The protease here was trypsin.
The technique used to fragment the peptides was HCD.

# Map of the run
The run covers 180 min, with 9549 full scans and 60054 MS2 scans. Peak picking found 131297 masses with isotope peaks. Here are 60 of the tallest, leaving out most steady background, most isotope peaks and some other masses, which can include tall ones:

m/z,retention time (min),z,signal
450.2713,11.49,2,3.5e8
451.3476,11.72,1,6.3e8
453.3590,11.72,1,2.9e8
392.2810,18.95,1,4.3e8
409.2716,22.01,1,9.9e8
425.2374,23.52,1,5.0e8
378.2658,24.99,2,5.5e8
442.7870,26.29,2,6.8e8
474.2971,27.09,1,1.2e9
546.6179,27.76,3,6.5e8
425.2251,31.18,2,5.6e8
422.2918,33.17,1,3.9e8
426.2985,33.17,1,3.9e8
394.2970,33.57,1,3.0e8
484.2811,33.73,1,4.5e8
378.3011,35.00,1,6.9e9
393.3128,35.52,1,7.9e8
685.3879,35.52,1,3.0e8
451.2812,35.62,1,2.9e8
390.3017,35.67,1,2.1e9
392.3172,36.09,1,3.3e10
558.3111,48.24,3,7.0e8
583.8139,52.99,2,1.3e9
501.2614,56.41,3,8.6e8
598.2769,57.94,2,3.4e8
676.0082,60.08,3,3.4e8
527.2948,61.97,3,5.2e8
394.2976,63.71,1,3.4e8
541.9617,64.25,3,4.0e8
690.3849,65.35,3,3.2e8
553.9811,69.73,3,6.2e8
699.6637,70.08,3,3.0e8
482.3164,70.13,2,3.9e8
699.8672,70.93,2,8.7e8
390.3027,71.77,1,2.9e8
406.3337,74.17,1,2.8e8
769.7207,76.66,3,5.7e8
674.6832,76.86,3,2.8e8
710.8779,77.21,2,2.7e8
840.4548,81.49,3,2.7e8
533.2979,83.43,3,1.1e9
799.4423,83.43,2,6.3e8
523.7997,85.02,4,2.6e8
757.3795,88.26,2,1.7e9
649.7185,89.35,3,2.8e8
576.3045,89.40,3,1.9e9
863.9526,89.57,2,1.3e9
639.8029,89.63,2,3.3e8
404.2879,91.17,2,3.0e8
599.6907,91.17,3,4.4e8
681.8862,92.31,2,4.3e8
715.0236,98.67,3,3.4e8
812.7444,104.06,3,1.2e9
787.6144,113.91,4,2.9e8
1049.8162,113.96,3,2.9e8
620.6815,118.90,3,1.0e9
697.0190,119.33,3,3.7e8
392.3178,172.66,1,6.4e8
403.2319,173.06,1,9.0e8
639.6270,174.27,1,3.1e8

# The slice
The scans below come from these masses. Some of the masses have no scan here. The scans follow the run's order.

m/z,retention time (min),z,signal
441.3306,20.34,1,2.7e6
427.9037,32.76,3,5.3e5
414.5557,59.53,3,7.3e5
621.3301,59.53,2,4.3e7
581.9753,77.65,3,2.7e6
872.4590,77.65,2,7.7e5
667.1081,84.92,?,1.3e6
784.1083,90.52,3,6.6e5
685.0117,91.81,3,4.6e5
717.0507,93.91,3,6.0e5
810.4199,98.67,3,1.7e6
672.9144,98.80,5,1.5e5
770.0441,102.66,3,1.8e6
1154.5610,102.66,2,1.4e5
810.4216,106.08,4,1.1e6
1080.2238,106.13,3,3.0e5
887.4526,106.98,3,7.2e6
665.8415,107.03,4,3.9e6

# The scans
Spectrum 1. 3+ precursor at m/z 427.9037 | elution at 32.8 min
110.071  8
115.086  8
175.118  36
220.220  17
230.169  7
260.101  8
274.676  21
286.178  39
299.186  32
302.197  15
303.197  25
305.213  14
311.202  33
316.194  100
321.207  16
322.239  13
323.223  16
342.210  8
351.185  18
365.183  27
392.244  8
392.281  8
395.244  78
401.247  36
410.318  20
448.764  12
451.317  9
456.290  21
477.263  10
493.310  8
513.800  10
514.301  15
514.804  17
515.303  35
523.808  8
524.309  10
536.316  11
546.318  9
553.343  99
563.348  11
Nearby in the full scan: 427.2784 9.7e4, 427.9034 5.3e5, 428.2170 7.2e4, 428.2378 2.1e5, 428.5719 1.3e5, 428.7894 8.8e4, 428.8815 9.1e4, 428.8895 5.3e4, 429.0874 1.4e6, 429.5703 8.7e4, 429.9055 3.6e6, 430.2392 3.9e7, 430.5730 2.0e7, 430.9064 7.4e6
Suggested sequence: (tmtpro)-SRT(ph)PPAIR (confidence 85%)
Fragment annotation:
110.071  8 <n/a>
115.086  8 <n/a>
175.118  36 <y1>
220.220  17 <n/a>
230.169  7 <n/a>
260.101  8 <n/a>
274.676  21 <b2(2+)>
286.178  39 <n/a>
299.186  32 <n/a>
302.197  15 <n/a>
303.197  25 <n/a>
305.213  14 <cleaved tag>
311.202  33 <n/a>
316.194  100 <b3-98(2+)>
321.207  16 <n/a>
322.239  13 <n/a>
323.223  16 <n/a>
342.210  8 <y3-17>
351.185  18 <n/a>
365.183  27 <b3(2+)>
392.244  8 <b1>
392.281  8 <n/a>
395.244  78 <precursor-98(3+)>
401.247  36 <n/a>
410.318  20 <n/a>
448.764  12 <b6-98(2+)>
451.317  9 <n/a>
456.290  21 <y4>
477.263  10 <n/a>
493.310  8 <n/a>
513.800  10 <n/a>
514.301  15 <n/a>
514.804  17 <n/a>
515.303  35 <n/a>
523.808  8 <n/a>
524.309  10 <n/a>
536.316  11 <y5-17>
546.318  9 <n/a>
553.343  99 <y5>
563.348  11 <n/a>

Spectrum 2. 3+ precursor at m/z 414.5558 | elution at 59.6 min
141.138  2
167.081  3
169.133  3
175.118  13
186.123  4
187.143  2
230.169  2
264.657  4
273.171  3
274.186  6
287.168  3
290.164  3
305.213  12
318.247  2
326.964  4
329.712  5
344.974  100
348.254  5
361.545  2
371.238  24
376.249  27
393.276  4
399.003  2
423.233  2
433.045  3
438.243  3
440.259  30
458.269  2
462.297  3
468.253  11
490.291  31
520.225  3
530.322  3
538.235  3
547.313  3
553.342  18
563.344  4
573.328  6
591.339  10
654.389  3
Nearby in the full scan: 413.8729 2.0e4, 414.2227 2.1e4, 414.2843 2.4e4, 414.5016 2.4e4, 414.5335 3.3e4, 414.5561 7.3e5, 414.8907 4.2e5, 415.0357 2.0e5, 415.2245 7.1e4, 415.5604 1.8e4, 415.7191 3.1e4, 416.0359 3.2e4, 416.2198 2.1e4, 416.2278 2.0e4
Suggested sequence: (tmtpro)-ANTLS(ph)PVR (confidence 99%)
Fragment annotation:
141.138  2 <n/a>
167.081  3 <n/a>
169.133  3 <n/a>
175.118  13 <y1>
186.123  4 <y3(2+)>
187.143  2 <n/a>
230.169  2 <n/a>
264.657  4 <n/a>
273.171  3 <n/a>
274.186  6 <y2>
287.168  3 <n/a>
290.164  3 <n/a>
305.213  12 <cleaved tag>
318.247  2 <n/a>
326.964  4 <n/a>
329.712  5 <n/a>
344.974  100 <n/a>
348.254  5 <a1>
361.545  2 <n/a>
371.238  24 <y3>
376.249  27 <b1>
393.276  4 <n/a>
399.003  2 <n/a>
423.233  2 <n/a>
433.045  3 <n/a>
438.243  3 <n/a>
440.259  30 <y4-98>
458.269  2 <n/a>
462.297  3 <a2>
468.253  11 <n/a>
490.291  31 <b2>
520.225  3 <y4-18>
530.322  3 <n/a>
538.235  3 <y4>
547.313  3 <n/a>
553.342  18 <y5-98>
563.344  4 <a3>
573.328  6 <b3-18>
591.339  10 <b3>
654.389  3 <y6-98>

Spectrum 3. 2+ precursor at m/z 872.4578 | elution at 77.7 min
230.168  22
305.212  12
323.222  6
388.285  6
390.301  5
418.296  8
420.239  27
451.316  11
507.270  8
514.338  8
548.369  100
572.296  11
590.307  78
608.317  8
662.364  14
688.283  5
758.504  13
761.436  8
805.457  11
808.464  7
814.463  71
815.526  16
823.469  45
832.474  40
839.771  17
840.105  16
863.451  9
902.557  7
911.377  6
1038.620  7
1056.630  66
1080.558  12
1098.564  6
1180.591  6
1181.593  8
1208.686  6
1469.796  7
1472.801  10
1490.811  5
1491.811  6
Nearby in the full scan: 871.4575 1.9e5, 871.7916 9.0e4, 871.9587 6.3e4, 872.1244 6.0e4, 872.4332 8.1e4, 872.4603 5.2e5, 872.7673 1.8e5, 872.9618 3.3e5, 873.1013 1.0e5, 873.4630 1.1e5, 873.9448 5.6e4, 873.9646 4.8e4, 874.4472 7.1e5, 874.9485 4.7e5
Suggested sequence: (tmtpro)-DST(ph)PGSGPLPK(tmtpro) (confidence 98%)
Fragment annotation:
230.168  22 <n/a>
305.212  12 <cleaved tag>
323.222  6 <n/a>
388.285  6 <n/a>
390.301  5 <n/a>
418.296  8 <n/a>
420.239  27 <b1>
451.316  11 <y1>
507.270  8 <b2>
514.338  8 <n/a>
548.369  100 <y2>
572.296  11 <n/a>
590.307  78 <b3-98>
608.317  8 <n/a>
662.364  14 <n/a>
688.283  5 <b3>
758.504  13 <y4>
761.436  8 <n/a>
805.457  11 <n/a>
808.464  7 <n/a>
814.463  71 <n/a>
815.526  16 <y5>
823.469  45 <precursor-98(2+)>
832.474  40 <n/a>
839.771  17 <n/a>
840.105  16 <n/a>
863.451  9 <precursor-18(2+)>
902.557  7 <y6>
911.377  6 <b6-18>
1038.620  7 <y8-18>
1056.630  66 <y8>
1080.558  12 <n/a>
1098.564  6 <b9-98>
1180.591  6 <n/a>
1181.593  8 <n/a>
1208.686  6 <n/a>
1469.796  7 <n/a>
1472.801  10 <n/a>
1490.811  5 <n/a>
1491.811  6 <n/a>

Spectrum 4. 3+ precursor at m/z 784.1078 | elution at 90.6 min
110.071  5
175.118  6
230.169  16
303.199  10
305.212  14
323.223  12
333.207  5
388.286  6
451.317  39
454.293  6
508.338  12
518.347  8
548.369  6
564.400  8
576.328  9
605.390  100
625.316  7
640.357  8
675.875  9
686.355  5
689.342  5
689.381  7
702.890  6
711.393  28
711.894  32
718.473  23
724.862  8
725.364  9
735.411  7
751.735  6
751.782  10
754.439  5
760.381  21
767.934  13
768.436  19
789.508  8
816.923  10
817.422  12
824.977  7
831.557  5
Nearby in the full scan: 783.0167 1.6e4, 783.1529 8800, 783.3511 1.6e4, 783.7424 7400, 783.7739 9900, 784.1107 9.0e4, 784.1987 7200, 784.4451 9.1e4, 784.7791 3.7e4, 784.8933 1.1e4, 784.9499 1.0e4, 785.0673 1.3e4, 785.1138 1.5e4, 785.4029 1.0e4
Suggested sequence: (tmtpro)-K(tmtpro)TS(ph)EDQAAILPGK(tmtpro) (confidence 80%); else (tmtpro)-K(tmtpro)T(ph)SEDQAAILPGK(tmtpro) (confidence 20%)
Fragment annotation under the best match:
110.071  5 <n/a>
175.118  6 <n/a>
230.169  16 <n/a>
303.199  10 <y3(2+)>
305.212  14 <cleaved tag>
323.223  12 <n/a>
333.207  5 <n/a>
388.286  6 <n/a>
451.317  39 <y1>
454.293  6 <b3-98(2+)>
508.338  12 <y2>
518.347  8 <n/a>
548.369  6 <n/a>
564.400  8 <n/a>
576.328  9 <b5-98(2+)>
605.390  100 <y3>
625.316  7 <b5(2+)>
640.357  8 <b6-98(2+)>
675.875  9 <b7-98(2+)>
686.355  5 <n/a>
689.342  5 <b6(2+)>
689.381  7 <n/a>
702.890  6 <n/a>
711.393  28 <b8-98(2+)>
711.894  32 <b8-98(2+)+i>
718.473  23 <y4>
724.862  8 <b7(2+)>
725.364  9 <b7(2+)+i>
735.411  7 <n/a>
751.735  6 <n/a>
751.782  10 <n/a>
754.439  5 <n/a>
760.381  21 <b8(2+)>
767.934  13 <b9-98(2+)>
768.436  19 <b9-98(2+)+i>
789.508  8 <n/a>
816.923  10 <b9(2+)>
817.422  12 <b9(2+)+i>
824.977  7 <n/a>
831.557  5 <y5>

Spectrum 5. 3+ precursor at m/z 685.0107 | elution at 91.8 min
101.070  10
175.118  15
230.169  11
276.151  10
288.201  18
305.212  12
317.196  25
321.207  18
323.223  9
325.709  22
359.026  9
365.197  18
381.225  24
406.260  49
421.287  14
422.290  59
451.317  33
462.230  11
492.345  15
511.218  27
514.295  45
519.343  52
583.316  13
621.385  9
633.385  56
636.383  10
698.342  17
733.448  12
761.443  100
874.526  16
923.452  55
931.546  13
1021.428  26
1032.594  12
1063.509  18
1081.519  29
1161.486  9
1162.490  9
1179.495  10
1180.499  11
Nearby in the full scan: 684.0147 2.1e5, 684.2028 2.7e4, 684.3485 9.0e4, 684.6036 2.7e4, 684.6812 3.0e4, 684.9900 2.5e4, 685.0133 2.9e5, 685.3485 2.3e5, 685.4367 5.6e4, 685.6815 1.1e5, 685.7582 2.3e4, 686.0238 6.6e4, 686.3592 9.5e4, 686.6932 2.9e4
Suggested sequence: (tmtpro)-TLNQLGTPQDS(ph)PELR (confidence 99%)
Fragment annotation:
101.070  10 <imm. Q>
175.118  15 <y1>
230.169  11 <n/a>
276.151  10 <n/a>
288.201  18 <y2>
305.212  12 <cleaved tag>
317.196  25 <n/a>
321.207  18 <n/a>
323.223  9 <n/a>
325.709  22 <n/a>
359.026  9 <n/a>
365.197  18 <n/a>
381.225  24 <n/a>
406.260  49 <b1>
421.287  14 <n/a>
422.290  59 <n/a>
451.317  33 <n/a>
462.230  11 <y8-98(2+)>
492.345  15 <n/a>
511.218  27 <y8(2+)>
514.295  45 <y4>
519.343  52 <b2>
583.316  13 <y5-98>
621.385  9 <n/a>
633.385  56 <b3>
636.383  10 <n/a>
698.342  17 <y6-98>
733.448  12 <a4>
761.443  100 <b4>
874.526  16 <b5>
923.452  55 <y8-98>
931.546  13 <b6>
1021.428  26 <y8>
1032.594  12 <b7>
1063.509  18 <n/a>
1081.519  29 <y10-98>
1161.486  9 <y10-18>
1162.490  9 <y10-18+i>
1179.495  10 <y10>
1180.499  11 <y10+i>

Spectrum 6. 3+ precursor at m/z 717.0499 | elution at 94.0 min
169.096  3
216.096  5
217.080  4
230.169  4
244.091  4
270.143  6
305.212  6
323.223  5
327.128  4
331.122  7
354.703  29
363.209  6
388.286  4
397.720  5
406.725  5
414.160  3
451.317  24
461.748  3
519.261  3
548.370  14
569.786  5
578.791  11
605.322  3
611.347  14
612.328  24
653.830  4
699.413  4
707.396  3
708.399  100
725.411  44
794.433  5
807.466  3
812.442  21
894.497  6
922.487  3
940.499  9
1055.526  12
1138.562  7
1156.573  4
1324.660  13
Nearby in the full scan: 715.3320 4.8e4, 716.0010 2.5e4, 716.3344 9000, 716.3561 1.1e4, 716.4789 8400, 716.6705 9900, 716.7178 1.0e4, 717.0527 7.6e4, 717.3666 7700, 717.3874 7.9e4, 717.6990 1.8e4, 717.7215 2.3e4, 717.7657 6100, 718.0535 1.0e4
Suggested sequence: (tmtpro)-SGYLSQDTVSVPC(cam)K(tmtpro) (confidence 99%)
Fragment annotation:
169.096  3 <n/a>
216.096  5 <int(SQ)>
217.080  4 <int(DT)>
230.169  4 <n/a>
244.091  4 <int(QD)>
270.143  6 <n/a>
305.212  6 <cleaved tag>
323.223  5 <n/a>
327.128  4 <n/a>
331.122  7 <int(SQD)>
354.703  29 <y3(2+)>
363.209  6 <n/a>
388.286  4 <n/a>
397.720  5 <n/a>
406.725  5 <n/a>
414.160  3 <n/a>
451.317  24 <y1>
461.748  3 <n/a>
519.261  3 <n/a>
548.370  14 <n/a>
569.786  5 <n/a>
578.791  11 <n/a>
605.322  3 <y8(2+)>
611.347  14 <y2>
612.328  24 <b3>
653.830  4 <n/a>
699.413  4 <n/a>
707.396  3 <b4-18>
708.399  100 <y3>
725.411  44 <b4>
794.433  5 <b5-18>
807.466  3 <y4>
812.442  21 <b5>
894.497  6 <y5>
922.487  3 <b6-18>
940.499  9 <b6>
1055.526  12 <b7>
1138.562  7 <b8-18>
1156.573  4 <b8>
1324.660  13 <b10-18>

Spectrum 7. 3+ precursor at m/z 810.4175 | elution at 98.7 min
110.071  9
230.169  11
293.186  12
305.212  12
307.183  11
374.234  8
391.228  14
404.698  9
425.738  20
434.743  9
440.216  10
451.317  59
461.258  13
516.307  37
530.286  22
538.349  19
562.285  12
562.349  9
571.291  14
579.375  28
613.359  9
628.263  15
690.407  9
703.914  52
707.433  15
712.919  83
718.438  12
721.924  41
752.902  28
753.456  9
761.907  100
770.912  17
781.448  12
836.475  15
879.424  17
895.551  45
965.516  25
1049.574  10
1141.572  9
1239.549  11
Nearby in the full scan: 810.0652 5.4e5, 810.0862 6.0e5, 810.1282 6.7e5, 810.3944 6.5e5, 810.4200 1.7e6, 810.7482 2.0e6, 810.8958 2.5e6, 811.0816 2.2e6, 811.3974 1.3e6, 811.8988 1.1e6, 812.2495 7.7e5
Suggested sequence: (tmtpro)-AAS(ph)PPASASDLIEQQQK(tmtpro) (confidence 85%)
Fragment annotation:
110.071  9 <n/a>
230.169  11 <n/a>
293.186  12 <n/a>
305.212  12 <cleaved tag>
307.183  11 <n/a>
374.234  8 <n/a>
391.228  14 <n/a>
404.698  9 <n/a>
425.738  20 <n/a>
434.743  9 <n/a>
440.216  10 <n/a>
451.317  59 <y1>
461.258  13 <n/a>
516.307  37 <b3-98>
530.286  22 <n/a>
538.349  19 <n/a>
562.285  12 <n/a>
562.349  9 <y2-17>
571.291  14 <n/a>
579.375  28 <y2>
613.359  9 <b4-98>
628.263  15 <n/a>
690.407  9 <y3-17>
703.914  52 <n/a>
707.433  15 <y3>
712.919  83 <n/a>
718.438  12 <n/a>
721.924  41 <n/a>
752.902  28 <n/a>
753.456  9 <n/a>
761.907  100 <n/a>
770.912  17 <n/a>
781.448  12 <b6-98>
836.475  15 <n/a>
879.424  17 <b6>
895.551  45 <n/a>
965.516  25 <n/a>
1049.574  10 <n/a>
1141.572  9 <b10-98>
1239.549  11 <b10>

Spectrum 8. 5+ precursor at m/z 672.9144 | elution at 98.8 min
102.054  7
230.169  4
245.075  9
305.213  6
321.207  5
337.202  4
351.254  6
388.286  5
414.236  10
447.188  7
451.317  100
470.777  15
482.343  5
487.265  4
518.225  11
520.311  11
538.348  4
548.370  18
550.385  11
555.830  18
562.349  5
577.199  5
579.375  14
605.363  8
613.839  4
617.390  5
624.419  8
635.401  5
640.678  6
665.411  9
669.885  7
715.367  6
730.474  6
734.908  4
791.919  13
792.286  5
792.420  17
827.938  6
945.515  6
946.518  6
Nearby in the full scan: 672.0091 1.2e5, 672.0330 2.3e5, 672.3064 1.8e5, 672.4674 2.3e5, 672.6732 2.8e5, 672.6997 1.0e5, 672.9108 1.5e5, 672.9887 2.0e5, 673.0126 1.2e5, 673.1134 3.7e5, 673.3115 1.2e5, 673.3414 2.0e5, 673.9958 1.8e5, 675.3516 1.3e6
Suggested sequence: (tmtpro)-ISGQHLVAVEEDAES(ph)EDEDEEDVK(tmtpro) (confidence 90%)
Fragment annotation:
102.054  7 <imm. E>
230.169  4 <n/a>
245.075  9 <int(ED)>
305.213  6 <cleaved tag>
321.207  5 <n/a>
337.202  4 <n/a>
351.254  6 <n/a>
388.286  5 <n/a>
414.236  10 <b5(2+)>
447.188  7 <n/a>
451.317  100 <y1>
470.777  15 <b6(2+)>
482.343  5 <n/a>
487.265  4 <n/a>
518.225  11 <n/a>
520.311  11 <b7(2+)>
538.348  4 <n/a>
548.370  18 <n/a>
550.385  11 <y2>
555.830  18 <b8(2+)>
562.349  5 <b3>
577.199  5 <n/a>
579.375  14 <n/a>
605.363  8 <b9(2+)>
613.839  4 <n/a>
617.390  5 <n/a>
624.419  8 <n/a>
635.401  5 <n/a>
640.678  6 <n/a>
665.411  9 <y3>
669.885  7 <b10(2+)>
715.367  6 <n/a>
730.474  6 <n/a>
734.908  4 <n/a>
791.919  13 <b12(2+)>
792.286  5 <n/a>
792.420  17 <b12(2+)+i>
827.938  6 <n/a>
945.515  6 <n/a>
946.518  6 <n/a>

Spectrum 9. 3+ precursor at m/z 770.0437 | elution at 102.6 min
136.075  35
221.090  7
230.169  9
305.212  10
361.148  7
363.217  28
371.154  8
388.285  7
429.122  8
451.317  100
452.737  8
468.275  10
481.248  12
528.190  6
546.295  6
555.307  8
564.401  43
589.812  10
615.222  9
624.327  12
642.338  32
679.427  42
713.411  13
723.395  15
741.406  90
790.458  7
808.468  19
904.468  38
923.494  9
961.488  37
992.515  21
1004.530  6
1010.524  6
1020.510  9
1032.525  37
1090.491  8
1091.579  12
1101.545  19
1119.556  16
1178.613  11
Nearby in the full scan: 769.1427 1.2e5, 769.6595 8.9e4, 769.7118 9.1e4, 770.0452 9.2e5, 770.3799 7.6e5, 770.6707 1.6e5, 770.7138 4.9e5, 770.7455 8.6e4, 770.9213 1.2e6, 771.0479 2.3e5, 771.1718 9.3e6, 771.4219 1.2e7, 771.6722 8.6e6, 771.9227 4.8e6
Suggested sequence: (tmtpro)-YSSVYGASVS(ph)DEDLK(tmtpro) (confidence 99%)
Fragment annotation:
136.075  35 <imm. Y>
221.090  7 <int(YG)>
230.169  9 <n/a>
305.212  10 <cleaved tag>
361.148  7 <n/a>
363.217  28 <n/a>
371.154  8 <n/a>
388.285  7 <n/a>
429.122  8 <n/a>
451.317  100 <y1>
452.737  8 <n/a>
468.275  10 <b1>
481.248  12 <n/a>
528.190  6 <n/a>
546.295  6 <y7-98(2+)>
555.307  8 <b2>
564.401  43 <y2>
589.812  10 <y8-98(2+)>
615.222  9 <n/a>
624.327  12 <b3-18>
642.338  32 <b3>
679.427  42 <y3>
713.411  13 <a4>
723.395  15 <b4-18>
741.406  90 <b4>
790.458  7 <y4-18>
808.468  19 <y4>
904.468  38 <b5>
923.494  9 <y5>
961.488  37 <b6>
992.515  21 <y6-98>
1004.530  6 <a7>
1010.524  6 <n/a>
1020.510  9 <n/a>
1032.525  37 <b7>
1090.491  8 <y6>
1091.579  12 <y7-98>
1101.545  19 <b8-18>
1119.556  16 <b8>
1178.613  11 <y8-98>

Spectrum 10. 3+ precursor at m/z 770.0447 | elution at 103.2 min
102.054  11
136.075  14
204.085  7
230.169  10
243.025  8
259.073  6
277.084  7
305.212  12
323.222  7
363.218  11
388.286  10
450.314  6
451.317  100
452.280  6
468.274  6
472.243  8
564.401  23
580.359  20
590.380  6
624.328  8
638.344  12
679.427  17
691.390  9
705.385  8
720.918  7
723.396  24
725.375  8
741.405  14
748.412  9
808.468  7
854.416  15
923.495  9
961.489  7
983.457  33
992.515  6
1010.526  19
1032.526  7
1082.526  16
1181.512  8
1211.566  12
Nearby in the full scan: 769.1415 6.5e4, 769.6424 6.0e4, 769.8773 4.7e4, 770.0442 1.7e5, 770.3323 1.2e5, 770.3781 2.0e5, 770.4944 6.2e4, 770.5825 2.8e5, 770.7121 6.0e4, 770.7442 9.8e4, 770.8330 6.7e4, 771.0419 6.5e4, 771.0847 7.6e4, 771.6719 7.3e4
Same precursor as scan 9. A modification may sit on another residue here, which would move the fragments between the two sites. The peaks in common include that scan's b4, b6, b7, y1, y2, y3, y4 and y5.
Suggested sequence: (tmtpro)-YSSVYGAS(ph)VSDEDLK(tmtpro) (confidence 90%); else (tmtpro)-YSSVYGASVS(ph)DEDLK(tmtpro) (confidence 5%)
Fragment annotation under the best match:
102.054  11 <imm. E>
136.075  14 <imm. Y>
204.085  7 <n/a>
230.169  10 <n/a>
243.025  8 <n/a>
259.073  6 <n/a>
277.084  7 <n/a>
305.212  12 <cleaved tag>
323.222  7 <n/a>
363.218  11 <n/a>
388.286  10 <n/a>
450.314  6 <n/a>
451.317  100 <y1>
452.280  6 <n/a>
468.274  6 <b1>
472.243  8 <n/a>
564.401  23 <y2>
580.359  20 <n/a>
590.380  6 <n/a>
624.328  8 <b3-18>
638.344  12 <n/a>
679.427  17 <y3>
691.390  9 <n/a>
705.385  8 <n/a>
720.918  7 <n/a>
723.396  24 <b4-18>
725.375  8 <n/a>
741.405  14 <b4>
748.412  9 <n/a>
808.468  7 <y4>
854.416  15 <n/a>
923.495  9 <y5>
961.489  7 <b6>
983.457  33 <n/a>
992.515  6 <y6-18>
1010.526  19 <y6>
1032.526  7 <b7>
1082.526  16 <n/a>
1181.512  8 <b8-18>
1211.566  12 <n/a>

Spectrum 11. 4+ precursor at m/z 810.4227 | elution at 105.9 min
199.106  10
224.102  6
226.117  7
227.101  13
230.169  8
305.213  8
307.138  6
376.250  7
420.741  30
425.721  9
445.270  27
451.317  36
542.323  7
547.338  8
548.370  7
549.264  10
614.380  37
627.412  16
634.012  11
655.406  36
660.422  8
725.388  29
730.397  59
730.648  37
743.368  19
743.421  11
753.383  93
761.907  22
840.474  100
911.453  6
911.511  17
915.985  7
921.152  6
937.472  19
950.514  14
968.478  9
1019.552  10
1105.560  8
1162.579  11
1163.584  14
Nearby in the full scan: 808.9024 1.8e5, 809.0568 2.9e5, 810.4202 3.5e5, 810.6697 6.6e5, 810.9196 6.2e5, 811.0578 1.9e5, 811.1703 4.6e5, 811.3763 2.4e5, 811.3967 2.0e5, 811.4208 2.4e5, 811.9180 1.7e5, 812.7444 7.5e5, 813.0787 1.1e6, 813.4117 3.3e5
Suggested sequence: (tmtpro)-AS(ph)PLPPPPPPPGAEPAGPGSTAAPEYK(tmtpro) (confidence 90%)
Fragment annotation:
199.106  10 <int(EP-28)>
224.102  6 <n/a>
226.117  7 <int(PGA)>
227.101  13 <int(EP)>
230.169  8 <n/a>
305.213  8 <cleaved tag>
307.138  6 <n/a>
376.250  7 <b1>
420.741  30 <y4(2+)>
425.721  9 <n/a>
445.270  27 <b2-98>
451.317  36 <y1>
542.323  7 <b3-98>
547.338  8 <n/a>
548.370  7 <n/a>
549.264  10 <int(PPPGAE)>
614.380  37 <y2>
627.412  16 <n/a>
634.012  11 <n/a>
655.406  36 <b4-98>
660.422  8 <n/a>
725.388  29 <a4>
730.397  59 <n/a>
730.648  37 <n/a>
743.368  19 <n/a>
743.421  11 <y3>
753.383  93 <b4>
761.907  22 <n/a>
840.474  100 <y4>
911.453  6 <n/a>
911.511  17 <y5>
915.985  7 <n/a>
921.152  6 <n/a>
937.472  19 <n/a>
950.514  14 <n/a>
968.478  9 <n/a>
1019.552  10 <n/a>
1105.560  8 <n/a>
1162.579  11 <n/a>
1163.584  14 <n/a>

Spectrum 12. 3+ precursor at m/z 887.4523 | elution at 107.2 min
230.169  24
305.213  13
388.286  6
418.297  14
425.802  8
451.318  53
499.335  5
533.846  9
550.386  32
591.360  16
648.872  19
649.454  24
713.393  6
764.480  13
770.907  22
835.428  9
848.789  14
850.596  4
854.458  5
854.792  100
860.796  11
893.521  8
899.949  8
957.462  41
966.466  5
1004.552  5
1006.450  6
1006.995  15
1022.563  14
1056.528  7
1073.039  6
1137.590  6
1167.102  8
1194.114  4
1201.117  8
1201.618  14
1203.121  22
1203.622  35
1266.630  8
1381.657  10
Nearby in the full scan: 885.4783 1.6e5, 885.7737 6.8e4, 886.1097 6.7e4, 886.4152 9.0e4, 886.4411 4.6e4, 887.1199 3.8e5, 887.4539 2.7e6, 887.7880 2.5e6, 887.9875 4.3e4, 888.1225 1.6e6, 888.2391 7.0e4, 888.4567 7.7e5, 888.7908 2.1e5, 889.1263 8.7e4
Suggested sequence: (tmtpro)-LK(tmtpro)FS(ph)DDEDEEDVVK(tmtpro) (confidence 99%)
Fragment annotation:
230.169  24 <n/a>
305.213  13 <cleaved tag>
388.286  6 <n/a>
418.297  14 <b1>
425.802  8 <b2(2+)>
451.318  53 <y1>
499.335  5 <b3(2+)>
533.846  9 <b4-98(2+)>
550.386  32 <y2>
591.360  16 <b5-98(2+)>
648.872  19 <b6-98(2+)>
649.454  24 <y3>
713.393  6 <b7-98(2+)>
764.480  13 <y4>
770.907  22 <b8-98(2+)>
835.428  9 <b9-98(2+)>
848.789  14 <n/a>
850.596  4 <b2>
854.458  5 <n/a>
854.792  100 <precursor-98(3+)>
860.796  11 <n/a>
893.521  8 <y5>
899.949  8 <b10-98(2+)>
957.462  41 <b11-98(2+)>
966.466  5 <n/a>
1004.552  5 <y6-18>
1006.450  6 <b11(2+)>
1006.995  15 <b12-98(2+)>
1022.563  14 <y6>
1056.528  7 <b13-98(2+)>
1073.039  6 <y13-98(2+)>
1137.590  6 <y7>
1167.102  8 <n/a>
1194.114  4 <n/a>
1201.117  8 <n/a>
1201.618  14 <n/a>
1203.121  22 <n/a>
1203.622  35 <n/a>
1266.630  8 <y8>
1381.657  10 <y9>

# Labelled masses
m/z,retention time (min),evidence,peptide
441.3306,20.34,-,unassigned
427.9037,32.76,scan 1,(tmtpro)-SRT(ph)PPAIR
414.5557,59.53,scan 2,(tmtpro)-ANTLS(ph)PVR
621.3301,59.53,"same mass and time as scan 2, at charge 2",(tmtpro)-ANTLS(ph)PVR
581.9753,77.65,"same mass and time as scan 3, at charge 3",(tmtpro)-DST(ph)PGSGPLPK(tmtpro)
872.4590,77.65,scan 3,(tmtpro)-DST(ph)PGSGPLPK(tmtpro)
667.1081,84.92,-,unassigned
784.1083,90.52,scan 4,(tmtpro)-K(tmtpro)TS(ph)EDQAAILPGK(tmtpro) (site uncertain)
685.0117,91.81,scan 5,(tmtpro)-TLNQLGTPQDS(ph)PELR
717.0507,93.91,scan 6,(tmtpro)-SGYLSQDTVSVPC(cam)K(tmtpro)
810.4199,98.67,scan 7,(tmtpro)-AAS(ph)PPASASDLIEQQQK(tmtpro)
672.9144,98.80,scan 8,(tmtpro)-ISGQHLVAVEEDAES(ph)EDEDEEDVK(tmtpro)
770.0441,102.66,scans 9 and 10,(tmtpro)-YSSVYGASVS(ph)DEDLK(tmtpro)
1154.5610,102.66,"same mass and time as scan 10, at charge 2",(tmtpro)-YSSVYGAS(ph)VSDEDLK(tmtpro) (site uncertain)
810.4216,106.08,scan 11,(tmtpro)-AS(ph)PLPPPPPPPGAEPAGPGSTAAPEYK(tmtpro)
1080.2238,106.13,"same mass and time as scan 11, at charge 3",(tmtpro)-AS(ph)PLPPPPPPPGAEPAGPGSTAAPEYK(tmtpro)
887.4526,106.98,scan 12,(tmtpro)-LK(tmtpro)FS(ph)DDEDEEDVVK(tmtpro)
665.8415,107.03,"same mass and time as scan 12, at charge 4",(tmtpro)-LK(tmtpro)FS(ph)DDEDEEDVVK(tmtpro)